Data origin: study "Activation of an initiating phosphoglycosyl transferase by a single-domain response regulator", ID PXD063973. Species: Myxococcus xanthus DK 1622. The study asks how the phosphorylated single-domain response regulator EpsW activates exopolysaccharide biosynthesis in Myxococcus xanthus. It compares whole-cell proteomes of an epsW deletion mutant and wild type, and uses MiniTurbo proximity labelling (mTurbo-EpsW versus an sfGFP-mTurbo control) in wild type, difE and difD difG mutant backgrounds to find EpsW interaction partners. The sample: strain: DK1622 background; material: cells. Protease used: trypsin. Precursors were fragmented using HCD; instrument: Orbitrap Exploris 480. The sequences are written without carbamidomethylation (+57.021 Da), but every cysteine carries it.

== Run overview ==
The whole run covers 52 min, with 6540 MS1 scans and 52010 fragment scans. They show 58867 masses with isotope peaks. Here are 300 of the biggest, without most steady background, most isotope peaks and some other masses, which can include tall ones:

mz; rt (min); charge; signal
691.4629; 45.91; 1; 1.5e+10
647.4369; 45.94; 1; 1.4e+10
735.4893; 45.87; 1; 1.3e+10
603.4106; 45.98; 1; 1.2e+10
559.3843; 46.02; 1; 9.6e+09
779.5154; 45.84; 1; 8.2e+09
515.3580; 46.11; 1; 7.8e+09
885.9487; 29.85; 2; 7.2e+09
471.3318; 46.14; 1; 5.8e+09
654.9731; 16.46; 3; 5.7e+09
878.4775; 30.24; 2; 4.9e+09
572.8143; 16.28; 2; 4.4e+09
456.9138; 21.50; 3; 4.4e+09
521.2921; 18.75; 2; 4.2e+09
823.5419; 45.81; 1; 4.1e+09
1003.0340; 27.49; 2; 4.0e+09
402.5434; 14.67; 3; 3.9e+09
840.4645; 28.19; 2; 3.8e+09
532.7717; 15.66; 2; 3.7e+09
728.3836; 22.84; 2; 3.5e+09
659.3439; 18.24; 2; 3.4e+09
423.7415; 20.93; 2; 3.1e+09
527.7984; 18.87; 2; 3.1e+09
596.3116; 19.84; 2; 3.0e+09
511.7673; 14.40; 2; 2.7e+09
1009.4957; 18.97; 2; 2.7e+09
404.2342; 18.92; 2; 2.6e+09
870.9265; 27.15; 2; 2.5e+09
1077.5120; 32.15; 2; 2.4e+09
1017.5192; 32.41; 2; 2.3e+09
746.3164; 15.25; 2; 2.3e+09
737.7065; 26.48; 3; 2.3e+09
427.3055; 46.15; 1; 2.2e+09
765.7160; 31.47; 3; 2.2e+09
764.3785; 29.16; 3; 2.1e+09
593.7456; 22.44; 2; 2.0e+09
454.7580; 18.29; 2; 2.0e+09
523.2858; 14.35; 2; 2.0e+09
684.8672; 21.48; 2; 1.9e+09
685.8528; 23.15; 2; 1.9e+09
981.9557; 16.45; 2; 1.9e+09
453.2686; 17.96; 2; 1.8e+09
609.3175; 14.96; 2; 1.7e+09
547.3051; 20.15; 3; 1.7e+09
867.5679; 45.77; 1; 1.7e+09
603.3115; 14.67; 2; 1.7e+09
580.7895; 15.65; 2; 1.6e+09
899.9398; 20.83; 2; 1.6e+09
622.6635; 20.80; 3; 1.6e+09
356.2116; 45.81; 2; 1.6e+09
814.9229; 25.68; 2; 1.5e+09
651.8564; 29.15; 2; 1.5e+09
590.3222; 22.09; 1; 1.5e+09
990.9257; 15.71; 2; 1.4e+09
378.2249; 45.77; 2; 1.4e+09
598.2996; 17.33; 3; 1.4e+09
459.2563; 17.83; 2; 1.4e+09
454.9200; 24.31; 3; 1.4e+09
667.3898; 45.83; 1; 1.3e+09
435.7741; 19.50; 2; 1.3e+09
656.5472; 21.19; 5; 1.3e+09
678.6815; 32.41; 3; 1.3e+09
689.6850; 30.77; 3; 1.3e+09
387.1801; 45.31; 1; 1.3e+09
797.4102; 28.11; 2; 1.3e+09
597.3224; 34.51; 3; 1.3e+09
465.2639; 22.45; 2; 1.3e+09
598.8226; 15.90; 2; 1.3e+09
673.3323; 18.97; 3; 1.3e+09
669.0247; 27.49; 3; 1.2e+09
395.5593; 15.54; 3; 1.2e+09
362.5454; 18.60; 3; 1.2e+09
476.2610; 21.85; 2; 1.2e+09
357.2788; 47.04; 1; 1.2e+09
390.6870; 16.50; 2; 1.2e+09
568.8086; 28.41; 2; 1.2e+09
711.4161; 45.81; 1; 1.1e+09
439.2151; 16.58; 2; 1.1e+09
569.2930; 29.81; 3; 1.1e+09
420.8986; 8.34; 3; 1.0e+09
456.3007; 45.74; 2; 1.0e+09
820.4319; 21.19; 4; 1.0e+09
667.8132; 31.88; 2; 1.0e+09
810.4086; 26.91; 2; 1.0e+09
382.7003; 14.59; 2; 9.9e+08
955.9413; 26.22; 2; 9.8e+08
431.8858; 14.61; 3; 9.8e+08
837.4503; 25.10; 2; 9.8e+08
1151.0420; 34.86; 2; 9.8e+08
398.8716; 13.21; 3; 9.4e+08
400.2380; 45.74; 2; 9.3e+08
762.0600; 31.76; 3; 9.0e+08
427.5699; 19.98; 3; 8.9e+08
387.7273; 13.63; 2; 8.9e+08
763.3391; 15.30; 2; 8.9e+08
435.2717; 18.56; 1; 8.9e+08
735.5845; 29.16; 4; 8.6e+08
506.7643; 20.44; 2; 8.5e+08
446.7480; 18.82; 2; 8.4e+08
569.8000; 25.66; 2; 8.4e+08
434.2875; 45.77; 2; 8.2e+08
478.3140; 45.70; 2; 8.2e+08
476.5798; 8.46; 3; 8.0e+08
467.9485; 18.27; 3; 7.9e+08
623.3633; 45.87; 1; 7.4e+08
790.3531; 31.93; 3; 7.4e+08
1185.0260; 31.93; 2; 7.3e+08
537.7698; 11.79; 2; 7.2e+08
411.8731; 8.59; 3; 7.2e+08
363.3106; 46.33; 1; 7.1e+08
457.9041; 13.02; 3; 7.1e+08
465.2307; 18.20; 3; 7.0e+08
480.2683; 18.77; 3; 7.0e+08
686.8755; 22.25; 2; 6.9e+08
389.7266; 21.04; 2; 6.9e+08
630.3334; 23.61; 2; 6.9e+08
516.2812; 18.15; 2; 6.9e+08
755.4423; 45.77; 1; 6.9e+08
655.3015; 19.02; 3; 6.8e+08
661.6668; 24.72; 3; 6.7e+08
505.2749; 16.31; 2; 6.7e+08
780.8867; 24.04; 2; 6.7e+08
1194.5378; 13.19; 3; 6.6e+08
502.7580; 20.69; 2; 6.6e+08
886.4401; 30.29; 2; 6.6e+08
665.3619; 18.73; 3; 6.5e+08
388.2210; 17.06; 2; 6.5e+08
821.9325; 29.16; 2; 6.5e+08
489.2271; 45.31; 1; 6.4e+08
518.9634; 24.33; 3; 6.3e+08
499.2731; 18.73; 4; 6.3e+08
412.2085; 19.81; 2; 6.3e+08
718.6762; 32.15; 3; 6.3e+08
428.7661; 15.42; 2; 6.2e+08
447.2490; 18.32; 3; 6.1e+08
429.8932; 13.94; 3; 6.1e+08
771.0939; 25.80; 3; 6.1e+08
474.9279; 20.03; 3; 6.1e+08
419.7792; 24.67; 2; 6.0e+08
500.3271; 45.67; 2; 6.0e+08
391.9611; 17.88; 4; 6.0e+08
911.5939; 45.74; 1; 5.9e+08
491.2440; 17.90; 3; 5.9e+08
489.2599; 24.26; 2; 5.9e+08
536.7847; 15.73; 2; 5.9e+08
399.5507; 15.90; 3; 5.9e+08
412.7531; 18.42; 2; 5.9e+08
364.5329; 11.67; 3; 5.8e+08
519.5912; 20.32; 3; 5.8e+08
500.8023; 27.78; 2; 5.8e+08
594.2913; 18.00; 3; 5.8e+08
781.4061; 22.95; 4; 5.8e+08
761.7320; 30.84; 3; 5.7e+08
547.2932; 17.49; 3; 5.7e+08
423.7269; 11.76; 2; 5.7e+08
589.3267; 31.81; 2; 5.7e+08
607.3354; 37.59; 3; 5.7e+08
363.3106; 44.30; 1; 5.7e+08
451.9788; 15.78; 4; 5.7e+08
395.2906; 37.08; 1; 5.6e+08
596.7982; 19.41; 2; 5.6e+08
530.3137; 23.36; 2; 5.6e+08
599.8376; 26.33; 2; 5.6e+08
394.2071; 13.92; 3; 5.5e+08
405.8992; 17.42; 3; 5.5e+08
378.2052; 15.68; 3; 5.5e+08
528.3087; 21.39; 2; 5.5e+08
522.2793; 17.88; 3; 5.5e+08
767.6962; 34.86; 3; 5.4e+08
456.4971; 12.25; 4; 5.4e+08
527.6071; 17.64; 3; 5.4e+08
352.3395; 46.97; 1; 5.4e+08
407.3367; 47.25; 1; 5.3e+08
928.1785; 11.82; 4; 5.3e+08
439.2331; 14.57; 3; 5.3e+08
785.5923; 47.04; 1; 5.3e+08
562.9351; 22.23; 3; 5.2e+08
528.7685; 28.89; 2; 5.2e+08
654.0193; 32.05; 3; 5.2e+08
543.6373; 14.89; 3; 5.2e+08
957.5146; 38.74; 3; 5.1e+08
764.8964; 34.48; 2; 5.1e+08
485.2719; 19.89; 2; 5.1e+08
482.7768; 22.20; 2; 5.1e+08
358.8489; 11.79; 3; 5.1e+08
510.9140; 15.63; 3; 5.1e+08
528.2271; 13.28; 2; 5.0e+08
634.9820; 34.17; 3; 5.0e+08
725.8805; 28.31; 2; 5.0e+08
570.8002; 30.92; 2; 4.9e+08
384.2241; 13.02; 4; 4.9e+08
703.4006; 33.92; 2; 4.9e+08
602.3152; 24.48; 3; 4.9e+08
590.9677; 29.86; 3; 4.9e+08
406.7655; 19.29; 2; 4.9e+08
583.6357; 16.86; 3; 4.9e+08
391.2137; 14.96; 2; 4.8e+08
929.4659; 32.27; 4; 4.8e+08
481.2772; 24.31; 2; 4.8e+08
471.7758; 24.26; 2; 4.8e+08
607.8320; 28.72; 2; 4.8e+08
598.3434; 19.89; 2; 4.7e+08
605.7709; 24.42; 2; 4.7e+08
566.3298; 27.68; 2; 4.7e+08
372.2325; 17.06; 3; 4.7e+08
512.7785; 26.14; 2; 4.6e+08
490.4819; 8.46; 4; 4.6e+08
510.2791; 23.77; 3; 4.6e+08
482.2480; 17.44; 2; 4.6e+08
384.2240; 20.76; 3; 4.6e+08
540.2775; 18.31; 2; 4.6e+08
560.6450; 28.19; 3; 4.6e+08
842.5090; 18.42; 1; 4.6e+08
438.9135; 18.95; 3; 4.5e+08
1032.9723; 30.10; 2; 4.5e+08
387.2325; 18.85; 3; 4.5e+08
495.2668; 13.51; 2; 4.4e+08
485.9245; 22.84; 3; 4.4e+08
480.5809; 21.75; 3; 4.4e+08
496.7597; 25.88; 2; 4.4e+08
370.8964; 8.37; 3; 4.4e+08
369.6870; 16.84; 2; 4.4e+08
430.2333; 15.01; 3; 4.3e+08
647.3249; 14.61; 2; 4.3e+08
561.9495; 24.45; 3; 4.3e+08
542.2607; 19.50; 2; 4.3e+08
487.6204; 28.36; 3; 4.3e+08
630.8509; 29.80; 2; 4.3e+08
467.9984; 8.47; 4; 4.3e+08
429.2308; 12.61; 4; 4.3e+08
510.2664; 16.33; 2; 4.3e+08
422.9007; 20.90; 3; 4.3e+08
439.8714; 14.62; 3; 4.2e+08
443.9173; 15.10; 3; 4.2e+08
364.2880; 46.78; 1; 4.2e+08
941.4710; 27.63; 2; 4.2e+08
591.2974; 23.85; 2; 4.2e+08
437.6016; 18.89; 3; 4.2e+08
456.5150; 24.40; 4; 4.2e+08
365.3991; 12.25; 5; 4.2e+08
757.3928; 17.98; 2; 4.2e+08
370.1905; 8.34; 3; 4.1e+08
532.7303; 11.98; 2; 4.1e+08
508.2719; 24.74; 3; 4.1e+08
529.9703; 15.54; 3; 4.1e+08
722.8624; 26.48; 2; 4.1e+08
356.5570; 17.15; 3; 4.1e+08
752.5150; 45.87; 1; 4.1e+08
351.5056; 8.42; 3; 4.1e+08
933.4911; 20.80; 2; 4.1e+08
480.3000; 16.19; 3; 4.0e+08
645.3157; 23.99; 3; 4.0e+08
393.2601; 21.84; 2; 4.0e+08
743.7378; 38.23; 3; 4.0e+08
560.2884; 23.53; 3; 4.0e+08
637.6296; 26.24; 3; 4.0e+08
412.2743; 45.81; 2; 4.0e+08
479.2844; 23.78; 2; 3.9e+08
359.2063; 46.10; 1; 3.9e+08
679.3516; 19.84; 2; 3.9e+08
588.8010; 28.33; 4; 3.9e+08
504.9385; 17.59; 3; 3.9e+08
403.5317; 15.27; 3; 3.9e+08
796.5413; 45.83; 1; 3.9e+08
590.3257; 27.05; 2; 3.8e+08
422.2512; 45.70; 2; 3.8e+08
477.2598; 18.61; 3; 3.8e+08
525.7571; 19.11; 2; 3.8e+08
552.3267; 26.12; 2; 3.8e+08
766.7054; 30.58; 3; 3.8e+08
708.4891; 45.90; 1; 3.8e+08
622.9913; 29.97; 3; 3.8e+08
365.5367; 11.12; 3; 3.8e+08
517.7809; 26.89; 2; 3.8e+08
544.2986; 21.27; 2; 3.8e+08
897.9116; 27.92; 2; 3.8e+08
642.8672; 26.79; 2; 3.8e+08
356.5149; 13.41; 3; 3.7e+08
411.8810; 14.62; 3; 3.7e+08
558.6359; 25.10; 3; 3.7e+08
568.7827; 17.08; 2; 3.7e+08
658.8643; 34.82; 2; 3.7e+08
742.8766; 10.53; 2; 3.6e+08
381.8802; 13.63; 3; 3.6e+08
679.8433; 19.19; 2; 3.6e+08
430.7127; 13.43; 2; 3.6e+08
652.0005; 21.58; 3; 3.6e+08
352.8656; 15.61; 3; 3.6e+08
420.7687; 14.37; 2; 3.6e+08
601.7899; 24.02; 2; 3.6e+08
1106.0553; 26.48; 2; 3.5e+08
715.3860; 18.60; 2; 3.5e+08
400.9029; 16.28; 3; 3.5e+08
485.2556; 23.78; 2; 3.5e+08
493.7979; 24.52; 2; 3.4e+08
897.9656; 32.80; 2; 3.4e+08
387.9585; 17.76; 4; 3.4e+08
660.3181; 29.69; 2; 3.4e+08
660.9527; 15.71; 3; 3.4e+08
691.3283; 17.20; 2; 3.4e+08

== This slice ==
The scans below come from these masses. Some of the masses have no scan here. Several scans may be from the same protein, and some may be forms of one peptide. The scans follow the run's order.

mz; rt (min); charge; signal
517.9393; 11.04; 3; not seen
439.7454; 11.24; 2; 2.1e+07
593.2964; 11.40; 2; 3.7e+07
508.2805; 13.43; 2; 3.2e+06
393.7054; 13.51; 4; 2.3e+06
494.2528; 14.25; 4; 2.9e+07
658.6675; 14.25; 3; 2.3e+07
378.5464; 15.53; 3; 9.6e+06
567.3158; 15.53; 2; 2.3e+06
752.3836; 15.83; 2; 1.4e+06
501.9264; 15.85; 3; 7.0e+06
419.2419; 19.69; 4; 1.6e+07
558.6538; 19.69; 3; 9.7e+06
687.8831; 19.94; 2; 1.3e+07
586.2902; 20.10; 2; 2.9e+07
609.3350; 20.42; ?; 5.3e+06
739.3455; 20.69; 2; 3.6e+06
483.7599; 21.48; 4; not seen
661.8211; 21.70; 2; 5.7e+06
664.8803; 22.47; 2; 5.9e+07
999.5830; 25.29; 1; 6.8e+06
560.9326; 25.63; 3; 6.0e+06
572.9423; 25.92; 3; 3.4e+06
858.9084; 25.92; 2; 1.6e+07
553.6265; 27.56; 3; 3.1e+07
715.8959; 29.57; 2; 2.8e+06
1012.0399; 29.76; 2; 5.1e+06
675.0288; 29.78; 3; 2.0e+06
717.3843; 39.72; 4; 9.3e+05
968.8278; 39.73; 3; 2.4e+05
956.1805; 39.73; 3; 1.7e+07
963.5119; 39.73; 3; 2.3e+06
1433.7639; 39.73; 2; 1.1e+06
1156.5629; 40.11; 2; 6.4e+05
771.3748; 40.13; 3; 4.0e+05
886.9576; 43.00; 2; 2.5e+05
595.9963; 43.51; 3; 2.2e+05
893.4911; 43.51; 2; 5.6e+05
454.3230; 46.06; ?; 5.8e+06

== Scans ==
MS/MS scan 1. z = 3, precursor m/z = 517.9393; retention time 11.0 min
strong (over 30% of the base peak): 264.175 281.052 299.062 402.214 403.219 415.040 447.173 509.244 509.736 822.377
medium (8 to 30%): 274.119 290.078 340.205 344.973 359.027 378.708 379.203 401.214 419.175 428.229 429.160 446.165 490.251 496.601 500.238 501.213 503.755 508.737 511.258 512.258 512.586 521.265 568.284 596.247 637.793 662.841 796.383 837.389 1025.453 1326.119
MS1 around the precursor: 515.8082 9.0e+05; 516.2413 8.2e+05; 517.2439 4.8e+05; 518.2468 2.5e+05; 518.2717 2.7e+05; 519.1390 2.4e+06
Fragment ions: none made
Match: no peptide assigned

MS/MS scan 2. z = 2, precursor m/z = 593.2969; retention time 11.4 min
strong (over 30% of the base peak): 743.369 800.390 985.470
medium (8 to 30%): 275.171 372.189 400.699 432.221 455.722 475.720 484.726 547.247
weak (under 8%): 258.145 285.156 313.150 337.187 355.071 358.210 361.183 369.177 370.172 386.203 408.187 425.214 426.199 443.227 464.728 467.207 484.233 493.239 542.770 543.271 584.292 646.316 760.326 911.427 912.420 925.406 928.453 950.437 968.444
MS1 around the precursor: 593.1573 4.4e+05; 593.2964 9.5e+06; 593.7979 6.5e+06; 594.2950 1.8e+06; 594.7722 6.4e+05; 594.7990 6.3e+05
Fragment ions: 361.183 -> y3; 432.221 -> y4; 547.247 -> y5; 646.316 -> y6; 743.369 -> y7; 372.189 -> y7 2+; 800.390 -> y8; 400.699 -> y8 2+; 928.453 -> y9; 464.728 -> y9 2+; 985.470 -> y10; 493.239 -> y10 2+; 542.770 -> y11 2+; 258.145 -> b3; 386.203 -> b4; 443.227 -> b5; 911.427 -> y9-NH3; 455.722 -> y9-H2O 2+; 968.444 -> y10-NH3; 484.233 -> y10-H2O 2+; 484.726 -> y10-NH3 2+; 369.177 -> b4-NH3; 425.214 -> b5-H2O; 426.199 -> b5-NH3; 358.210 -> a4; 584.292 -> precursor-H2O 2+; 285.156 -> internal-VGQ; 543.271 -> y11 2+ isotope
Match: TVGQGPVDAEGR - 0.99
Protein: Polyketide synthase type I (MXAN_4300, Q1D4E8)

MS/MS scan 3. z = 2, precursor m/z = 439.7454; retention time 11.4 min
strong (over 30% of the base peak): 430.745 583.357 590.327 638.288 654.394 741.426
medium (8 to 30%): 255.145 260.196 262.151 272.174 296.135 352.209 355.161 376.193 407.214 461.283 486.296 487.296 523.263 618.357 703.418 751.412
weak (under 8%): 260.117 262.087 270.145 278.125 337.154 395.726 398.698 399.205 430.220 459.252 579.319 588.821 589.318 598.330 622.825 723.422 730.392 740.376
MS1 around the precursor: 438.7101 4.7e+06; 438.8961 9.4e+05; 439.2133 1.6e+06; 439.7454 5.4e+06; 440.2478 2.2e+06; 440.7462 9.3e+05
Fragment ions: 272.174 -> y2; 583.357 -> y5; 654.394 -> y6; 741.426 -> y7; 296.135 -> b3; 255.145 -> y2-NH3; 723.422 -> y7-H2O; 278.125 -> b3-H2O; 589.318 -> b6-H2O; 430.745 -> precursor-H2O 2+; 270.145 -> internal-APT
Match: HSAPTLPR - 0.99
Protein: Polyketide synthase type I (MXAN_4300, Q1D4E8)

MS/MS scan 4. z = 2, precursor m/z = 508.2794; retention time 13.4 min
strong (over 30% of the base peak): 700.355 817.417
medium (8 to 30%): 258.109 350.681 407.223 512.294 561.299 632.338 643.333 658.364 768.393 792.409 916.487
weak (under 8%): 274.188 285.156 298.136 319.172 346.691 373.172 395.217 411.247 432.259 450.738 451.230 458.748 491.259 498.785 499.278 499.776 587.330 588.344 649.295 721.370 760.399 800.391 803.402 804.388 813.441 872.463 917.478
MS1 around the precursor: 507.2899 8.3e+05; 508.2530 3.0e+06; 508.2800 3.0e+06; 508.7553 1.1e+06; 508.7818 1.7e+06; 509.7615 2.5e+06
Fragment ions: 319.172 -> y3; 432.259 -> y4; 561.299 -> y5; 632.338 -> y6; 760.399 -> y7; 817.417 -> y8; 916.487 -> y9; 458.748 -> y9 2+; 800.391 -> y8-NH3; 499.278 -> precursor-H2O 2+; 285.156 -> internal-VGQ; 499.776 -> precursor-H2O 2+ isotope
Match: VVGQAELSGR - 0.99
Protein: Conserved domain protein (MXAN_3931, Q1D5G2)
Likely interfering peptide: DSLGMTHVR [z=2] - 274.188 -> y2; 373.172 -> b4; 411.247 -> y3; 512.294 -> y4; 643.333 -> y5; 700.355 -> y6; 813.441 -> y7

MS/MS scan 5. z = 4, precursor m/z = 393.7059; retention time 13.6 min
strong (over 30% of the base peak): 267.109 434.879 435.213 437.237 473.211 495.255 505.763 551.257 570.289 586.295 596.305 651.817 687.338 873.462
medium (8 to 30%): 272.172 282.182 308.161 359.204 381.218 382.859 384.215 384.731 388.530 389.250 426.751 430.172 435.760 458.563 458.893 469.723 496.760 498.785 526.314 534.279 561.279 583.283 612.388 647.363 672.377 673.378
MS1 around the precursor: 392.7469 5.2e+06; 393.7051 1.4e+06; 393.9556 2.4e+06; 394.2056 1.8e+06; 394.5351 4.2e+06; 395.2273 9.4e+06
Fragment ions: 534.279 -> y4; 647.363 -> y5; 873.462 -> y7; 437.237 -> y7 2+; 505.763 -> y8 2+; 570.289 -> y9 2+; 651.817 -> y10 2+; 434.879 -> y10 3+; 687.338 -> y11 2+; 458.563 -> y11 3+; 496.760 -> y8-H2O 2+; 561.279 -> y9-H2O 2+; 430.172 -> internal-YEH; 435.213 -> y10 3+ isotope; 458.893 -> y11 3+ isotope
Match: VVAYEHPELACKR - 0.99
Protein: Polyketide synthase type I (MXAN_4300, Q1D4E8)
Likely interfering peptide: DRSNLTNFSK [z=3] - 473.211 -> b4; 495.255 -> y4; 586.295 -> b5; 596.305 -> y5

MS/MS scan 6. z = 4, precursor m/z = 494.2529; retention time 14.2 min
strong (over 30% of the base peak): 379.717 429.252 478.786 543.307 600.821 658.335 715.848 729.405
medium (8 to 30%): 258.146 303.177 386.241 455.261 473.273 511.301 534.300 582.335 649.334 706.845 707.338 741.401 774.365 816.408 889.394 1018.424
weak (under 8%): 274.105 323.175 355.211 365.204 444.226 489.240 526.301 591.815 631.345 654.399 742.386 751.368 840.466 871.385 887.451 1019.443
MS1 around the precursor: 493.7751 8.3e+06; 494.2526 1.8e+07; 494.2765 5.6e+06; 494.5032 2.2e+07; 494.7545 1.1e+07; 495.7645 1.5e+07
Fragment ions: 303.177 -> y2; 489.240 -> y4; 323.175 -> y5 2+; 379.717 -> y6 2+; 429.252 -> y7 2+; 478.786 -> y8 2+; 543.307 -> y9 2+; 600.821 -> y10 2+; 658.335 -> y11 2+; 715.848 -> y12 2+; 751.368 -> y13 2+; 386.241 -> b4; 473.273 -> b5; 774.365 -> b8; 889.394 -> b9; 1018.424 -> b10; 741.401 -> y6-NH3; 840.466 -> y7-NH3; 534.300 -> y9-H2O 2+; 591.815 -> y10-H2O 2+; 649.334 -> y11-H2O 2+; 706.845 -> y12-H2O 2+; 707.338 -> y12-NH3 2+; 455.261 -> b5-H2O; 526.301 -> b6-H2O; 871.385 -> b9-H2O; 274.105 -> internal-SAD
Match: KVSASADDDEVVLRGEQR - 0.99
Protein: Polyketide synthase type I (MXAN_4300, Q1D4E8)
Likely interfering peptide: TGVFAGVHAK [z=2] - 258.146 -> b3; 355.211 -> y3; 511.301 -> y5; 582.335 -> y6; 729.405 -> y7

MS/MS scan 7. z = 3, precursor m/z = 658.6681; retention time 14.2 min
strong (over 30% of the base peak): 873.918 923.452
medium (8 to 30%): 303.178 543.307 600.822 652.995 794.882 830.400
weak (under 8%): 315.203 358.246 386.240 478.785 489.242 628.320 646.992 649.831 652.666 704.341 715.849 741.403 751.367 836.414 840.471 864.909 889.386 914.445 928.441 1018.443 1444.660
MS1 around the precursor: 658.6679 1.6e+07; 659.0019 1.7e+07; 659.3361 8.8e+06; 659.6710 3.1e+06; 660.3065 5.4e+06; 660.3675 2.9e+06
The same neutral mass as scan 6, in a different charge state and at about the same time. Recurring here: scan 6's b10, y2, y4, y8 2+, y9 2+, y10 2+, y12 2+ and y13 2+.
Fragment ions: 303.178 -> y2; 489.242 -> y4; 478.785 -> y8 2+; 543.307 -> y9 2+; 600.822 -> y10 2+; 715.849 -> y12 2+; 751.367 -> y13 2+; 794.882 -> y14 2+; 830.400 -> y15 2+; 873.918 -> y16 2+; 923.452 -> y17 2+; 315.203 -> b3; 386.240 -> b4; 889.386 -> b9; 1018.443 -> b10; 836.414 -> b16 2+; 628.320 -> y5-NH3; 741.403 -> y6-NH3; 840.471 -> y7-NH3; 864.909 -> y16-H2O 2+; 914.445 -> y17-H2O 2+; 358.246 -> a4; 652.666 -> precursor-H2O 3+; 652.995 -> precursor-NH3 3+
Match: KVSASADDDEVVLRGEQR - 0.99
Protein: Polyketide synthase type I (MXAN_4300, Q1D4E8)

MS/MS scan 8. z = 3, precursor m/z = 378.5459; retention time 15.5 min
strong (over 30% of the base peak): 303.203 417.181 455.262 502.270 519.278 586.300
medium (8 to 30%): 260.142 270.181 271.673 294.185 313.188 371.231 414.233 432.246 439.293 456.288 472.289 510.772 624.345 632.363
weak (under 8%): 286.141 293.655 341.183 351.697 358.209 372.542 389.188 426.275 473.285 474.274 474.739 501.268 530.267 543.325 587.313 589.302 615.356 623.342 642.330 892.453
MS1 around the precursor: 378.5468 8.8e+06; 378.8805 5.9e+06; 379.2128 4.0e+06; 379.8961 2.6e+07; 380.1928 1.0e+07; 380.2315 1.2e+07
Fragment ions: 303.203 -> y3; 432.246 -> y4; 519.278 -> y5; 260.142 -> y5 2+; 632.363 -> y6; 892.453 -> y8; 510.772 -> y9 2+; 371.231 -> b3; 502.270 -> b4; 615.356 -> b5; 351.697 -> b6 2+; 414.233 -> y4-H2O; 501.268 -> y5-H2O; 474.274 -> a4; 372.542 -> precursor-H2O 3+; 286.141 -> internal-EVG; 389.188 -> internal-KEM
Match: LKEMISEVGK - 0.99
Protein: Polyketide synthase type I (MXAN_4300, Q1D4E8)

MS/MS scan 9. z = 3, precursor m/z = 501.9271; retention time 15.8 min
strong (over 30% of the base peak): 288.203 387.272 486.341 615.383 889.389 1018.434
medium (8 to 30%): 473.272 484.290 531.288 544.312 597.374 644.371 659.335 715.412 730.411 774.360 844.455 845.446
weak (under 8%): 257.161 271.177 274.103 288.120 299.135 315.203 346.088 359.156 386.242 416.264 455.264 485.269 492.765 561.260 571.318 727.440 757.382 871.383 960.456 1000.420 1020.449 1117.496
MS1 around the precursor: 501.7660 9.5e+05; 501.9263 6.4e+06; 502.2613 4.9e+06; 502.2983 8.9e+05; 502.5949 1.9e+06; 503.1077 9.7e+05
Compared with scan 7, this peptide measures about 470.22 Da lighter. The peaks in common include scan 7's b3, b4, b9 and b10.
Fragment ions: 288.203 -> y2; 387.272 -> y3; 486.341 -> y4; 615.383 -> y5; 730.411 -> y6; 845.446 -> y7; 960.456 -> y8; 315.203 -> b3; 386.242 -> b4; 473.272 -> b5; 544.312 -> b6; 659.335 -> b7; 774.360 -> b8; 889.389 -> b9; 1018.434 -> b10; 1117.496 -> b11; 271.177 -> y2-NH3; 597.374 -> y5-H2O; 455.264 -> b5-H2O; 871.383 -> b9-H2O; 1000.420 -> b10-H2O; 274.103 -> internal-SAD; 346.088 -> internal-DDD
Match: KVSASADDDEVVLR - 0.99
Protein: Polyketide synthase type I (MXAN_4300, Q1D4E8)

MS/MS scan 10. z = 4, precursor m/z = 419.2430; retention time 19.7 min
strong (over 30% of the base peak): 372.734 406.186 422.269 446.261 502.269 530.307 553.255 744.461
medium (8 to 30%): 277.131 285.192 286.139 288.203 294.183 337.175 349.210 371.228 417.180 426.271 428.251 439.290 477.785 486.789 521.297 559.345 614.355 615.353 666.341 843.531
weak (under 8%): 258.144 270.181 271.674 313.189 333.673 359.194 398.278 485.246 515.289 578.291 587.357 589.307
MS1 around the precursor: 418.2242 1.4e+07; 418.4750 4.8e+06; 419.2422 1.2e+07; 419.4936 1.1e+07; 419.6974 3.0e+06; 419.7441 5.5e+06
Compared with scan 8, the neutral mass is about 540.33 Da heavier. Shared peaks include that scan's b3, b4 and b5. Moved by the same mass, divided by the ion's charge: scan 8's y3 to 843.531 (y8 here), y5 2+ to 530.307 (y10 2+ here).
Fragment ions: 349.210 -> y3; 446.261 -> y4; 559.345 -> y5; 744.461 -> y7; 372.734 -> y7 2+; 843.531 -> y8; 422.269 -> y8 2+; 486.789 -> y9 2+; 530.307 -> y10 2+; 371.228 -> b3; 502.269 -> b4; 615.353 -> b5; 428.251 -> y4-H2O; 477.785 -> y9-H2O 2+; 521.297 -> y10-H2O 2+; 485.246 -> b4-NH3; 587.357 -> a5; 258.144 -> internal-KE; 285.192 -> internal-VGK; 286.139 -> internal-EVG; 398.278 -> internal-VGKI
Match: LKEMISEVGKIPTTK - 0.99
Protein: Polyketide synthase type I (MXAN_4300, Q1D4E8)

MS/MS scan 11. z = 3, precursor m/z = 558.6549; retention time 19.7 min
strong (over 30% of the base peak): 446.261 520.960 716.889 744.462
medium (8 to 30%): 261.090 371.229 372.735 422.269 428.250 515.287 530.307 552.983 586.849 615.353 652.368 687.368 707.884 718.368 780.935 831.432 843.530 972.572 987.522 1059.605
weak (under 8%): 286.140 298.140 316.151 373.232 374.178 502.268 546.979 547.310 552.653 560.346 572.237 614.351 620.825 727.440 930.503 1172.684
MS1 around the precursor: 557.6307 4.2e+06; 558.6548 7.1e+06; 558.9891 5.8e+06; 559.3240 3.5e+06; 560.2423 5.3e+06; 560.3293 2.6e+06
The same neutral mass as scan 10, at another charge and at about the same time. Recurring here: scan 10's b4, b5, y4, y7, y7 2+, y8, y8 2+ and y10 2+.
Fragment ions: 446.261 -> y4; 744.462 -> y7; 372.735 -> y7 2+; 843.530 -> y8; 422.269 -> y8 2+; 972.572 -> y9; 1059.605 -> y10; 530.307 -> y10 2+; 1172.684 -> y11; 586.849 -> y11 2+; 652.368 -> y12 2+; 716.889 -> y13 2+; 780.935 -> y14 2+; 520.960 -> y14 3+; 371.229 -> b3; 502.268 -> b4; 615.353 -> b5; 831.432 -> b7; 930.503 -> b8; 987.522 -> b9; 428.250 -> y4-H2O; 727.440 -> y7-NH3; 707.884 -> y13-H2O 2+; 552.653 -> precursor-H2O 3+; 552.983 -> precursor-NH3 3+; 261.090 -> internal-EM; 286.140 -> internal-EVG; 298.140 -> internal-SEV-H2O; 316.151 -> internal-SEV
Match: LKEMISEVGKIPTTK - 0.99
Protein: Polyketide synthase type I (MXAN_4300, Q1D4E8)

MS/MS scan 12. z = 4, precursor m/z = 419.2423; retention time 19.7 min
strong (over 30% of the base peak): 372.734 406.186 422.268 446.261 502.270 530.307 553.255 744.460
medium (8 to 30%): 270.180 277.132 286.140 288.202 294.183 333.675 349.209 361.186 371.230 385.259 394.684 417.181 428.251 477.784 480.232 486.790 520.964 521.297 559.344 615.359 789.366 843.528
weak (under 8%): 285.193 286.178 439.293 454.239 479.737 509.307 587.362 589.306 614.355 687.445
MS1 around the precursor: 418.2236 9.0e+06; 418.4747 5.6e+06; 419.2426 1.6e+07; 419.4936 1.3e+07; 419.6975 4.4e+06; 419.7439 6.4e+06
The same neutral mass as scan 11, in a different charge state and at about the same time. The peaks in common include that scan's b5, y4, y7, y7 2+, y8, y8 2+, y10 2+ and y14 3+.
Fragment ions: 349.209 -> y3; 446.261 -> y4; 559.344 -> y5; 687.445 -> y6; 744.460 -> y7; 372.734 -> y7 2+; 843.528 -> y8; 422.268 -> y8 2+; 486.790 -> y9 2+; 530.307 -> y10 2+; 520.964 -> y14 3+; 371.230 -> b3; 502.270 -> b4; 615.359 -> b5; 428.251 -> y4-H2O; 477.784 -> y9-H2O 2+; 521.297 -> y10-H2O 2+; 587.362 -> a5; 285.193 -> internal-VGK; 286.140 -> internal-EVG
Match: LKEMISEVGKIPTTK - 0.99
Protein: Polyketide synthase type I (MXAN_4300, Q1D4E8)

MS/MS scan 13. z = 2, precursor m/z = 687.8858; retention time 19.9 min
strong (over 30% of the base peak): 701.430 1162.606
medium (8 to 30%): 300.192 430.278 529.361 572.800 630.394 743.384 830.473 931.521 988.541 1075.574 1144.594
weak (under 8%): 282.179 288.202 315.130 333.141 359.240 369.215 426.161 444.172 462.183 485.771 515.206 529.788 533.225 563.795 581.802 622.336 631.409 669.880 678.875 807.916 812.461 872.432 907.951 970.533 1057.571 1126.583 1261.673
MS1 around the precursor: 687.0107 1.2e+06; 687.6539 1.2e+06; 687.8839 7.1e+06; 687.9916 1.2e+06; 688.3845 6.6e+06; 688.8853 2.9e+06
Fragment ions: 288.202 -> y2; 359.240 -> y3; 430.278 -> y4; 630.394 -> y6; 701.430 -> y7; 830.473 -> y8; 931.521 -> y9; 988.541 -> y10; 1075.574 -> y11; 1162.606 -> y12; 581.802 -> y12 2+; 1261.673 -> y13; 300.192 -> b3; 812.461 -> y8-H2O; 970.533 -> y10-H2O; 485.771 -> y10-H2O 2+; 1057.571 -> y11-H2O; 1144.594 -> y12-H2O; 572.800 -> y12-H2O 2+; 622.336 -> y13-H2O 2+; 282.179 -> b3-H2O; 369.215 -> b4-H2O; 678.875 -> precursor-H2O 2+; 333.141 -> internal-SSGT
Match: LVSSGTEATVAAIR - 0.99
Protein: Glutamate-1-semialdehyde 2,1-aminomutase (hemL, Q1DFA7)

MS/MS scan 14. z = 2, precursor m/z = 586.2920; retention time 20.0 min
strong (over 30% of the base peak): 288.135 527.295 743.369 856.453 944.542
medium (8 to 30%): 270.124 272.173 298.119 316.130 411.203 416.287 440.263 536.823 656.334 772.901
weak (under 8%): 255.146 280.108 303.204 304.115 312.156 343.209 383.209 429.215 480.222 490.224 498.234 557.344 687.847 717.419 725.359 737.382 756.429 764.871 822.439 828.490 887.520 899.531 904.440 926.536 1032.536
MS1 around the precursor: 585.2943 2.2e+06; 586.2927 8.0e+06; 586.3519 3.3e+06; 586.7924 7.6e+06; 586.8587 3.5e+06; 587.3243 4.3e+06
Fragment ions: 272.173 -> y2; 343.209 -> y3; 440.263 -> y4; 527.295 -> y5; 656.334 -> y6; 743.369 -> y7; 856.453 -> y8; 316.130 -> b2; 429.215 -> b3; 255.146 -> y2-NH3; 725.359 -> y7-H2O; 298.119 -> b2-H2O; 411.203 -> b3-H2O; 498.234 -> b4-H2O; 288.135 -> a2; 304.115 -> internal-SES
Match: EWLSESPAPR - 0.99
Protein: Polyketide synthase type I (MXAN_4300, Q1D4E8)
Likely interfering peptide: VKGGLSVDIGVK [z=2] - 303.204 -> y3; 416.287 -> y4; 717.419 -> y7; 756.429 -> b8; 887.520 -> y9; 926.536 -> b10; 944.542 -> y10

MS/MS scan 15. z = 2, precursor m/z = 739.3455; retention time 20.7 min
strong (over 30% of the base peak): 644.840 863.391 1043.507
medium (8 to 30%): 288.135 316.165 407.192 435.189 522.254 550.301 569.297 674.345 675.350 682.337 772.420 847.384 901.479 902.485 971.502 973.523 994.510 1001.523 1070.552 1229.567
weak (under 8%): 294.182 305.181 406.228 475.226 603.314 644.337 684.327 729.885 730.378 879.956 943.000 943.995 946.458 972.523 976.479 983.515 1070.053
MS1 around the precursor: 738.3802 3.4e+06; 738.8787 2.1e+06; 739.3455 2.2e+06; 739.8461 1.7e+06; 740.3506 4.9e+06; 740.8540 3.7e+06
Fragment ions: 305.181 -> y3; 406.228 -> y4; 569.297 -> y5; 684.327 -> y6; 847.384 -> y7; 946.458 -> y8; 1043.507 -> y9; 522.254 -> y9 2+; 1229.567 -> y11; 435.189 -> b4; 288.135 -> b3-H2O; 407.192 -> a4
Match: FTGEPVYDYTSAK - 0.99
Protein: Glutamate-1-semialdehyde 2,1-aminomutase (hemL, Q1DFA7)

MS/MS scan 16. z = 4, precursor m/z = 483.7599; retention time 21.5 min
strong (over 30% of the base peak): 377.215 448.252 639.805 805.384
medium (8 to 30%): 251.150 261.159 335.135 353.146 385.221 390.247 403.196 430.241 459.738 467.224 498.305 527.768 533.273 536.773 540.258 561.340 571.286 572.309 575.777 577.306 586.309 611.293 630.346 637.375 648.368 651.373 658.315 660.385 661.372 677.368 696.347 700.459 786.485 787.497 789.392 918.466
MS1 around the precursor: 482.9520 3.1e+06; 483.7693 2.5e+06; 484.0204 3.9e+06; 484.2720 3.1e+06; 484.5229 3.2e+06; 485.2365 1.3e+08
Fragment ions: 390.247 -> y3; 540.258 -> y9 2+; 575.777 -> y10 2+; 611.293 -> y11 2+; 639.805 -> y12 2+; 696.347 -> y13 2+; 789.392 -> y15 2+
Match: LAVASVLGAASSERDDSKR - 0.90
Protein: Polyketide synthase type I (MXAN_4300, Q1D4E8)
Likely interfering peptide: HLTYKEQTAVLSIATTR [z=4] - 251.150 -> b2; 377.215 -> y3; 448.252 -> y4; 561.340 -> y5; 648.368 -> y6

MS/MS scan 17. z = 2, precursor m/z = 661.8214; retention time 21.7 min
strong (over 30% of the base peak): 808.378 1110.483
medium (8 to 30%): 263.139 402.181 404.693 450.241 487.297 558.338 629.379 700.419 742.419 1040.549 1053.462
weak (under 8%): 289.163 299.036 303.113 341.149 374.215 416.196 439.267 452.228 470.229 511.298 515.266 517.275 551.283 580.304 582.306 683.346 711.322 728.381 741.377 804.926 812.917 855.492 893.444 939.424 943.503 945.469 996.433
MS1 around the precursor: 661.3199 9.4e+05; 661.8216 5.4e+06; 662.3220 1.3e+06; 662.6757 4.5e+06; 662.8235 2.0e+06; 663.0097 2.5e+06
Fragment ions: 289.163 -> y3; 452.228 -> y4; 711.322 -> y7; 808.378 -> y8; 404.693 -> y8 2+; 939.424 -> y9; 996.433 -> y10; 1053.462 -> y11; 1110.483 -> y12; 515.266 -> b6; 303.113 -> internal-GGGM
Match: VIGGGMPMGAYGGR - 0.99
Protein: Glutamate-1-semialdehyde 2,1-aminomutase (hemL, Q1DFA7)

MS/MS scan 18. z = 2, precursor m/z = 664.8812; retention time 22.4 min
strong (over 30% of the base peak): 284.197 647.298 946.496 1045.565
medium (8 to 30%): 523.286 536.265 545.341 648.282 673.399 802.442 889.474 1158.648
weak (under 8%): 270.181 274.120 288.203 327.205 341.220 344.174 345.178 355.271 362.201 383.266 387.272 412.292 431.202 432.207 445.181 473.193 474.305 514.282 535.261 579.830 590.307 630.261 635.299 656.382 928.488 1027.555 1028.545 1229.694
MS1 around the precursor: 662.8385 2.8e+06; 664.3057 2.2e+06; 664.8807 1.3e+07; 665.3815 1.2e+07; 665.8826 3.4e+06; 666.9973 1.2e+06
Fragment ions: 288.203 -> y2; 387.272 -> y3; 474.305 -> y4; 545.341 -> y5; 673.399 -> y6; 802.442 -> y7; 889.474 -> y8; 946.496 -> y9; 1045.565 -> y10; 523.286 -> y10 2+; 1158.648 -> y11; 579.830 -> y11 2+; 1229.694 -> y12; 284.197 -> b3; 383.266 -> b4; 928.488 -> y9-H2O; 1027.555 -> y10-H2O; 1028.545 -> y10-NH3; 514.282 -> y10-H2O 2+; 355.271 -> a4; 270.181 -> internal-IVG; 341.220 -> internal-AIVG
Match: VAIVGSEQASVLR - 0.99
Protein: Polyketide synthase type I (MXAN_4300, Q1D4E8)

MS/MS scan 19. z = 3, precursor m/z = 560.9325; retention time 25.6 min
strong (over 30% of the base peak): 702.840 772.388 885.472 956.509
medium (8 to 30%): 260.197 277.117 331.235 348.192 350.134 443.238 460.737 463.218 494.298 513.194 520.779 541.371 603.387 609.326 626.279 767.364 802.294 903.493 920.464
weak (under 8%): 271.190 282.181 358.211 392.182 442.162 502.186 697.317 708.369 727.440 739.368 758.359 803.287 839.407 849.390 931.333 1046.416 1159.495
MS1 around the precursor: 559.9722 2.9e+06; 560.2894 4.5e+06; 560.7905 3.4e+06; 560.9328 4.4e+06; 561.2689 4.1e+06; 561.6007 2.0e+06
Fragment ions: 603.387 -> y5; 903.493 -> y9; 520.779 -> y10 2+; 702.840 -> y13 2+; 767.364 -> y14 2+; 277.117 -> b2; 758.359 -> y14-H2O 2+; 358.211 -> internal-PFL; 502.186 -> internal-GCFH
Match: FEGCFHGAGDPFLVK - 0.90
Protein: Glutamate-1-semialdehyde 2,1-aminomutase (hemL, Q1DFA7)
Likely interfering peptide: YAIYDYALK [z=2] - 260.197 -> y2; 331.235 -> y3; 348.192 -> b3; 494.298 -> y4; 609.326 -> y5; 626.279 -> b5; 772.388 -> y6; 885.472 -> y7; 956.509 -> y8

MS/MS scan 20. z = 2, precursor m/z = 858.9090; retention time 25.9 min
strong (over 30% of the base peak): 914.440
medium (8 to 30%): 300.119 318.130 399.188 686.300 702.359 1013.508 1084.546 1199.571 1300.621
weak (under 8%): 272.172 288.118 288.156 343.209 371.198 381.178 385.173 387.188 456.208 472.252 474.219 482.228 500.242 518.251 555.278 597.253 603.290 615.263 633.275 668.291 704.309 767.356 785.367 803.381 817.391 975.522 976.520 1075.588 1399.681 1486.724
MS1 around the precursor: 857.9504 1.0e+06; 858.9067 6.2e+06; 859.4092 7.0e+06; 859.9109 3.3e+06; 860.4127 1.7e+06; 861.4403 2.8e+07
Fragment ions: 272.172 -> y2; 343.209 -> y3; 472.252 -> y4; 603.290 -> y5; 702.359 -> y6; 817.391 -> y7; 914.440 -> y8; 1013.508 -> y9; 1084.546 -> y10; 1199.571 -> y11; 1300.621 -> y12; 1399.681 -> y13; 1486.724 -> y14; 318.130 -> b3; 518.251 -> b5; 633.275 -> b6; 704.309 -> b7; 803.381 -> b8; 300.119 -> b3-H2O; 399.188 -> b4-H2O; 615.263 -> b6-H2O; 686.300 -> b7-H2O; 785.367 -> b8-H2O; 288.118 -> internal-TDA; 288.156 -> internal-SVT; 387.188 -> internal-VTDA
Match: TESVTDAVPDVMEAPR - 0.99
Protein: Polyketide synthase type I (MXAN_4300, Q1D4E8)

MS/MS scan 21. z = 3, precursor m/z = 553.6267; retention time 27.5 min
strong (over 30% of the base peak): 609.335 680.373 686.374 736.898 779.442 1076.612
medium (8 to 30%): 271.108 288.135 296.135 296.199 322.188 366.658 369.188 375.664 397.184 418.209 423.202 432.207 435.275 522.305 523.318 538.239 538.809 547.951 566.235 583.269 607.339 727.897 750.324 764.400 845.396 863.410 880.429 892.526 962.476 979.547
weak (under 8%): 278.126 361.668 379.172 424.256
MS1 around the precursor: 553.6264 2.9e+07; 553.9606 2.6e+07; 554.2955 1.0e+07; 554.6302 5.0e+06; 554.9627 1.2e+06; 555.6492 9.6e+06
Fragment ions: 322.188 -> y2; 435.275 -> y3; 522.305 -> y4; 609.335 -> y5; 680.373 -> y6; 779.442 -> y7; 892.526 -> y8; 1076.612 -> y10; 538.809 -> y10 2+; 607.339 -> y11 2+; 686.374 -> y13 2+; 736.898 -> y14 2+; 288.135 -> b2; 583.269 -> b5; 880.429 -> b8; 727.897 -> y14-H2O 2+; 547.951 -> precursor-NH3 3+; 278.126 -> internal-ASH-H2O; 296.135 -> internal-ASH; 397.184 -> internal-TASH
Match: WTASHPSIVASSLFR - 0.99
Protein: Polyketide synthase type I (MXAN_4300, Q1D4E8)

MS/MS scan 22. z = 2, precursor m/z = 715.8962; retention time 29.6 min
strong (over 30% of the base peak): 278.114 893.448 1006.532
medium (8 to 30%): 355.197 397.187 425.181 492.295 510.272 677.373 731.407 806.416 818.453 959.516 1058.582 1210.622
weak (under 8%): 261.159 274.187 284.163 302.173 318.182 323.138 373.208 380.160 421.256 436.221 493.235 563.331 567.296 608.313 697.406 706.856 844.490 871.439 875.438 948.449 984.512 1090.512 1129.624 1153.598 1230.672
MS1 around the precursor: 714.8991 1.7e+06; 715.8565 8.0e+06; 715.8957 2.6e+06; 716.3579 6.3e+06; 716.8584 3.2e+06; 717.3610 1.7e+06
Fragment ions: 731.407 -> y7; 844.490 -> y8; 959.516 -> y9; 1058.582 -> y10; 1129.624 -> y11; 1230.672 -> y12; 302.173 -> b3; 373.208 -> b4; 284.163 -> b3-H2O; 355.197 -> b4-H2O
Match: SLTAVDLSDVAIAR - 0.90
Protein: Conserved domain protein (MXAN_3931, Q1D5G2)

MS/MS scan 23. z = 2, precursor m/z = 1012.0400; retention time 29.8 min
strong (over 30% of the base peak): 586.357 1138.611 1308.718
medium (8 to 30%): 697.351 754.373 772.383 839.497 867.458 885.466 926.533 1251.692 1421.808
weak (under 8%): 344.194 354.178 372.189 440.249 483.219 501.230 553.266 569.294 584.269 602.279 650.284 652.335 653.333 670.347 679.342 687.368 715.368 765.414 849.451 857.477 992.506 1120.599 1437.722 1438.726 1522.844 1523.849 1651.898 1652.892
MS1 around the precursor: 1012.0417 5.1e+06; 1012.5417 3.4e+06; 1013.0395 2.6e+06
Fragment ions: 586.357 -> y6; 839.497 -> y9; 926.533 -> y10; 1138.611 -> y12; 1251.692 -> y13; 1308.718 -> y14; 1421.808 -> y15; 1522.844 -> y16; 1651.898 -> y17; 372.189 -> b5; 501.230 -> b6; 602.279 -> b7; 715.368 -> b8; 772.383 -> b9; 885.466 -> b10; 1437.722 -> b16; 1120.599 -> y12-H2O; 354.178 -> b5-H2O; 483.219 -> b6-H2O; 584.269 -> b7-H2O; 697.351 -> b8-H2O; 754.373 -> b9-H2O; 867.458 -> b10-H2O; 344.194 -> a5; 687.368 -> a8; 857.477 -> a10; 440.249 -> internal-PSALA; 1438.726 -> b16 isotope; 1523.849 -> y16 isotope; 1652.892 -> y17 isotope
Match: AGSGVETLGLPDSPGVPSALAK - 0.90
Protein: Glutamate-1-semialdehyde 2,1-aminomutase (hemL, Q1DFA7)

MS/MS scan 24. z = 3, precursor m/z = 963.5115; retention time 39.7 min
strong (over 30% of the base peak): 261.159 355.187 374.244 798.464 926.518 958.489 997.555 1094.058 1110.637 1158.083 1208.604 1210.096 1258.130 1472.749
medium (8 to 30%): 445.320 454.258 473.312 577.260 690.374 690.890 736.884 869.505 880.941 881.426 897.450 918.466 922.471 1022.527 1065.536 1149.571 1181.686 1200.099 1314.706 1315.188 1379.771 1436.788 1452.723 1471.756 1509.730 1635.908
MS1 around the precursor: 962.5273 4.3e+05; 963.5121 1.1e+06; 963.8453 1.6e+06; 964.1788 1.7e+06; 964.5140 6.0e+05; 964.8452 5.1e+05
Fragment ions: 798.464 -> y7; 869.505 -> y8; 926.518 -> y9; 997.555 -> y10; 1110.637 -> y11; 1181.686 -> y12; 1379.771 -> y14; 1436.788 -> y15; 1635.908 -> y18; 922.471 -> y20 2+; 1065.536 -> y23 2+; 1094.058 -> y24 2+; 1158.083 -> y25 2+; 1208.604 -> y26 2+; 1258.130 -> y27 2+; 261.159 -> b2; 374.244 -> b3; 473.312 -> b4; 1452.723 -> b15; 1509.730 -> b16; 1149.571 -> y25-NH3 2+; 1200.099 -> y26-NH3 2+; 445.320 -> a4
Match: LFLVTQGSQAADGAAGPTAIAGAPLWGLGR and a sodium ion in place of a proton (+21.982 Da), position not fixed by the fragments - 0.90
Protein: Polyketide synthase type I (MXAN_4300, Q1D4E8)

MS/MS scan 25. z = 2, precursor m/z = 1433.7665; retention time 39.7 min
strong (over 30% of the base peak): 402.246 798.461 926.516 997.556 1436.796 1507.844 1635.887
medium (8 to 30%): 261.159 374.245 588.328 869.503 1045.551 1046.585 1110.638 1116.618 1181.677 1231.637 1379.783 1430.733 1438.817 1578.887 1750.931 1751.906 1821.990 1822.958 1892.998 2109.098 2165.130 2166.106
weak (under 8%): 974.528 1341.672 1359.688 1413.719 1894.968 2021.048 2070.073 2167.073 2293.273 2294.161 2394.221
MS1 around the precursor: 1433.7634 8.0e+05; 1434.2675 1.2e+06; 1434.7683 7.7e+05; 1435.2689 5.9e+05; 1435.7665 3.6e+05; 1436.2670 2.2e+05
Against scan 24, the neutral mass is about 21.99 Da lighter. The peaks in common include that scan's y8, y9, y10, y11, y12, y14, y15 and y18. Shifted by that mass: that scan's b15 to 1430.733.
Fragment ions: 402.246 -> y4; 588.328 -> y5; 798.461 -> y7; 869.503 -> y8; 926.516 -> y9; 997.556 -> y10; 1110.638 -> y11; 1181.677 -> y12; 1379.783 -> y14; 1436.796 -> y15; 1507.844 -> y16; 1578.887 -> y17; 1635.887 -> y18; 1750.931 -> y19; 1821.990 -> y20; 1892.998 -> y21; 2021.048 -> y22; 2165.130 -> y24; 2394.221 -> y26; 261.159 -> b2; 374.245 -> b3; 974.528 -> b9; 1045.551 -> b10; 1116.618 -> b11; 1231.637 -> b12; 1359.688 -> b14; 1430.733 -> b15; 2166.106 -> b24; 1341.672 -> b14-H2O; 1413.719 -> b15-NH3
Match: LFLVTQGSQAADGAAGPTAIAGAPLWGLGR - 0.99
Protein: Polyketide synthase type I (MXAN_4300, Q1D4E8)

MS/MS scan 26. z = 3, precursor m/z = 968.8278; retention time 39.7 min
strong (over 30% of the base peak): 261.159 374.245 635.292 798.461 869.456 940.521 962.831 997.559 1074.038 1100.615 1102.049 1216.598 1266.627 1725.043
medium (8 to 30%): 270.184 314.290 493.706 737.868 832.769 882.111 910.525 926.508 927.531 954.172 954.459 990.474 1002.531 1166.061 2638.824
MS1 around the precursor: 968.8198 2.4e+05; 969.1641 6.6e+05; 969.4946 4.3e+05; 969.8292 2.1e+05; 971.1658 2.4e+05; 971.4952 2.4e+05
Fragment ions: 798.461 -> y7; 926.508 -> y9; 997.559 -> y10; 1102.049 -> y24 2+; 1166.061 -> y25 2+; 1216.598 -> y26 2+; 882.111 -> y28 3+; 261.159 -> b2; 374.245 -> b3; 962.831 -> precursor-H2O 3+
Match: LFLVTQGSQAADGAAGPTAIAGAPLWGLGR and a calcium ion in place of two protons (+37.947 Da), position not fixed by the fragments - 0.40
Protein: Polyketide synthase type I (MXAN_4300, Q1D4E8), if the peptide is right

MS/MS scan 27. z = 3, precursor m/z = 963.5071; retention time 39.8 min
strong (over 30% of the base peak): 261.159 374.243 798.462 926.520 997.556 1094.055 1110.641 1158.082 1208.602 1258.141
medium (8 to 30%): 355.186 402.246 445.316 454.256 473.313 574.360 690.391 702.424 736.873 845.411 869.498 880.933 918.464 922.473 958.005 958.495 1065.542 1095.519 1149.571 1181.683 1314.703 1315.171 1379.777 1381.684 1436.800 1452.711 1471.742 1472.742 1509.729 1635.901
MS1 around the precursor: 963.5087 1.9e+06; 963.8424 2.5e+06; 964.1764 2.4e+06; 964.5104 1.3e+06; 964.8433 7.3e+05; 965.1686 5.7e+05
The same precursor as scan 24 and at about the same time. The peaks in common include scan 24's y15, y18, y20 2+, y23 2+, y24 2+, y25 2+, y26 2+ and y27 2+.
Fragment ions: 402.246 -> y4; 798.462 -> y7; 869.498 -> y8; 926.520 -> y9; 997.556 -> y10; 1110.641 -> y11; 1181.683 -> y12; 1379.777 -> y14; 690.391 -> y14 2+; 1436.800 -> y15; 1635.901 -> y18; 922.473 -> y20 2+; 1065.542 -> y23 2+; 1094.055 -> y24 2+; 1158.082 -> y25 2+; 1208.602 -> y26 2+; 1258.141 -> y27 2+; 261.159 -> b2; 374.243 -> b3; 473.313 -> b4; 574.360 -> b5; 702.424 -> b6; 1381.684 -> b14; 1452.711 -> b15; 1509.729 -> b16; 1149.571 -> y25-NH3 2+; 445.316 -> a4
Match: LFLVTQGSQAADGAAGPTAIAGAPLWGLGR with a sodium ion in place of a proton (+21.982 Da); the site is not settled - 0.90
Protein: Polyketide synthase type I (MXAN_4300, Q1D4E8)

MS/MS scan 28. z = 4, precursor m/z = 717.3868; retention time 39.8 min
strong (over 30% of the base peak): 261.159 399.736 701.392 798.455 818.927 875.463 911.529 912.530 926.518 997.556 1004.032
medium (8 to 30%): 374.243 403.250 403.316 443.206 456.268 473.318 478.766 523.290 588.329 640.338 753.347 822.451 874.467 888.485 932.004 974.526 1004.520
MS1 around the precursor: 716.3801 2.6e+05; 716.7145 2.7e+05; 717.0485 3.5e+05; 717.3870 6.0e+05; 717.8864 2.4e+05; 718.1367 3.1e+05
The same neutral mass as scan 25, at another charge and at about the same time. Recurring here: that scan's b2, b3, b9, y5, y7, y9 and y10.
Fragment ions: 588.329 -> y5; 798.455 -> y7; 399.736 -> y7 2+; 926.518 -> y9; 997.556 -> y10; 261.159 -> b2; 374.243 -> b3; 473.318 -> b4; 974.526 -> b9
Match: LFLVTQGSQAADGAAGPTAIAGAPLWGLGR - 0.90
Protein: Polyketide synthase type I (MXAN_4300, Q1D4E8)

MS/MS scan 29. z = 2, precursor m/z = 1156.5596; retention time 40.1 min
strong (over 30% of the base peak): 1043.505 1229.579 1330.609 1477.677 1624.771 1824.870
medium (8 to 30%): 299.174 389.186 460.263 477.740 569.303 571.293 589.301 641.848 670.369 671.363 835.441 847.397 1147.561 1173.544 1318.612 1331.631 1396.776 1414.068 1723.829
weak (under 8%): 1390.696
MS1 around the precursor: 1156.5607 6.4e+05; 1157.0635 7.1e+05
Compared with scan 15, the neutral mass is about 834.43 Da heavier. Shared peaks include that scan's y5, y7, y9 and y11.
Fragment ions: 569.303 -> y5; 847.397 -> y7; 1043.505 -> y9; 1229.579 -> y11; 1330.609 -> y12; 1477.677 -> y13; 1624.771 -> y14; 1723.829 -> y15; 1824.870 -> y16; 589.301 -> b6; 835.441 -> b8; 571.293 -> b6-H2O; 670.369 -> b7-H2O; 1147.561 -> precursor-H2O 2+; 389.186 -> internal-GSML
Match: VGSMLTVFFTGEPVYDYTSAK - 0.90
Protein: Glutamate-1-semialdehyde 2,1-aminomutase (hemL, Q1DFA7)

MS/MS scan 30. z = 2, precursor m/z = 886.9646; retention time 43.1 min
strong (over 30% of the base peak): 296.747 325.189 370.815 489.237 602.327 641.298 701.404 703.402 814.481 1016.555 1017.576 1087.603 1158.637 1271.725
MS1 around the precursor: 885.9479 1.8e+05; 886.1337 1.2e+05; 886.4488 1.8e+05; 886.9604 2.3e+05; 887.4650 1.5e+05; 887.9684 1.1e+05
Fragment ions: 489.237 -> y4; 602.327 -> y5; 701.404 -> y6; 814.481 -> y7; 1016.555 -> y9; 1087.603 -> y10; 1158.637 -> y11; 1271.725 -> y12
Match: SVDEALAAMALVLAENR - 0.99
Protein: Polyketide synthase type I (MXAN_4300, Q1D4E8)

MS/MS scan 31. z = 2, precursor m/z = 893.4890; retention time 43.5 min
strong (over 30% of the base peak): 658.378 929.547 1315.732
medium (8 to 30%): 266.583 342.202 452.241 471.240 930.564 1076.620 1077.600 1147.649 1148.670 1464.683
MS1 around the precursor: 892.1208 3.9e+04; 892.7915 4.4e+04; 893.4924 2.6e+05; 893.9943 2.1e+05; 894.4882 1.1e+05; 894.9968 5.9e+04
Fragment ions: 929.547 -> y9; 1076.620 -> y10; 1147.649 -> y11; 1315.732 -> y13; 658.378 -> y13 2+; 342.202 -> b3; 471.240 -> b4
Match: IDIEPAAFGALVTELAR - 0.90
Protein: Polyketide synthase type I (MXAN_4300, Q1D4E8)

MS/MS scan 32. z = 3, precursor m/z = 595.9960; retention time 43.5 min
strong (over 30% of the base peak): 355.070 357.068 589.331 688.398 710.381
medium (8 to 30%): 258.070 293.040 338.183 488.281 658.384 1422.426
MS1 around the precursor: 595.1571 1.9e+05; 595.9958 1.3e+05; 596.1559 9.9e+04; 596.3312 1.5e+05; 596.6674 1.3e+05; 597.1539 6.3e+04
Fragment ions: 488.281 -> y4; 589.331 -> y5; 688.398 -> y6; 658.384 -> y13 2+; 710.381 -> b7
Match: IDIEPAAFGALVTELAR - 0.90
Protein: Polyketide synthase type I (MXAN_4300, Q1D4E8)

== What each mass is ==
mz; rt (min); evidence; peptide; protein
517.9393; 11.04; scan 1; not assigned; -
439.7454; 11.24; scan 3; HSAPTLPR; Polyketide synthase type I (Q1D4E8)
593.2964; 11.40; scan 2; TVGQGPVDAEGR; Polyketide synthase type I (Q1D4E8)
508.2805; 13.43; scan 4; VVGQAELSGR; Conserved domain protein (Q1D5G2)
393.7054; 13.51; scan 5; VVAYEHPELACKR; Polyketide synthase type I (Q1D4E8)
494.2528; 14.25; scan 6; KVSASADDDEVVLRGEQR; Polyketide synthase type I (Q1D4E8)
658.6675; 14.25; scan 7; KVSASADDDEVVLRGEQR; Polyketide synthase type I (Q1D4E8)
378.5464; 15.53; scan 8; LKEMISEVGK; Polyketide synthase type I (Q1D4E8)
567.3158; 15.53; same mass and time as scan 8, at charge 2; LKEMISEVGK; Polyketide synthase type I (Q1D4E8)
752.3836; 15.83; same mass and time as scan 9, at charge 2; KVSASADDDEVVLR; Polyketide synthase type I (Q1D4E8)
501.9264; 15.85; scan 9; KVSASADDDEVVLR; Polyketide synthase type I (Q1D4E8)
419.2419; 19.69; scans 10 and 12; LKEMISEVGKIPTTK; Polyketide synthase type I (Q1D4E8)
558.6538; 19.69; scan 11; LKEMISEVGKIPTTK; Polyketide synthase type I (Q1D4E8)
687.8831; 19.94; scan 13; LVSSGTEATVAAIR; hemL
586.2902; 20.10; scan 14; EWLSESPAPR; Polyketide synthase type I (Q1D4E8)
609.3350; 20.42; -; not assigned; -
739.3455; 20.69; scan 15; FTGEPVYDYTSAK; hemL
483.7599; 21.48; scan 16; LAVASVLGAASSERDDSKR; Polyketide synthase type I (Q1D4E8)
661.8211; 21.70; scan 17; VIGGGMPMGAYGGR; hemL
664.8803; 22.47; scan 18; VAIVGSEQASVLR; Polyketide synthase type I (Q1D4E8)
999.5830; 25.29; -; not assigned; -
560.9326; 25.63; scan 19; FEGCFHGAGDPFLVK; hemL
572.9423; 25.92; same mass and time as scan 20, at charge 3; TESVTDAVPDVMEAPR; Polyketide synthase type I (Q1D4E8)
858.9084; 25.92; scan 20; TESVTDAVPDVMEAPR; Polyketide synthase type I (Q1D4E8)
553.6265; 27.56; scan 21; WTASHPSIVASSLFR; Polyketide synthase type I (Q1D4E8)
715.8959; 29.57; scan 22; SLTAVDLSDVAIAR; Conserved domain protein (Q1D5G2)
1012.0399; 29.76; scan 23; AGSGVETLGLPDSPGVPSALAK; hemL
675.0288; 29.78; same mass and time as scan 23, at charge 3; AGSGVETLGLPDSPGVPSALAK; hemL
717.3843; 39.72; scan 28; LFLVTQGSQAADGAAGPTAIAGAPLWGLGR; Polyketide synthase type I (Q1D4E8)
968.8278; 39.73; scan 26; LFLVTQGSQAADGAAGPTAIAGAPLWGLGR, carrying a calcium ion in place of two protons (+37.947 Da) at an undetermined site (only a guess); Polyketide synthase type I (Q1D4E8), if the peptide is right
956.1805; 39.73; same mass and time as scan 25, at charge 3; LFLVTQGSQAADGAAGPTAIAGAPLWGLGR; Polyketide synthase type I (Q1D4E8)
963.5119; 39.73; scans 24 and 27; LFLVTQGSQAADGAAGPTAIAGAPLWGLGR with a sodium ion in place of a proton (+21.982 Da); the site is not settled; Polyketide synthase type I (Q1D4E8)
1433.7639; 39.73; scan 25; LFLVTQGSQAADGAAGPTAIAGAPLWGLGR; Polyketide synthase type I (Q1D4E8)
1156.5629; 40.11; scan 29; VGSMLTVFFTGEPVYDYTSAK; hemL
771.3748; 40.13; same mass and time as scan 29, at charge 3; VGSMLTVFFTGEPVYDYTSAK; hemL
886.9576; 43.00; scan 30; SVDEALAAMALVLAENR; Polyketide synthase type I (Q1D4E8)
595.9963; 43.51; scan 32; IDIEPAAFGALVTELAR; Polyketide synthase type I (Q1D4E8)
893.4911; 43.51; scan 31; IDIEPAAFGALVTELAR; Polyketide synthase type I (Q1D4E8)
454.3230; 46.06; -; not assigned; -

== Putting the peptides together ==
- Scans 2, 3, 5, 6, 7, 8, 9, 10, 11, 12, 14, 16, 18, 20, 21, 24, 25, 27, 28, 30, 31 and 32: 15 peptides of Polyketide synthase type I (MXAN_4300, Q1D4E8). These scans cover residues 844-855, 882-904, 942-1027, 1252-1268, 1281-1311, 1333-1347 and 1401-1419 of its 1422 residues. Scan 26 may belong here too.
- Scans 4 and 22: 2 peptides of Conserved domain protein (MXAN_3931, Q1D5G2). These scans cover residues 73-82 and 106-119 of its 290 residues.
- Scans 13, 15, 17, 19, 23 and 29: 6 peptides of Glutamate-1-semialdehyde 2,1-aminomutase (hemL, Q1DFA7). These scans cover residues 113-126, 140-176, 268-281 and 353-373 of its 431 residues.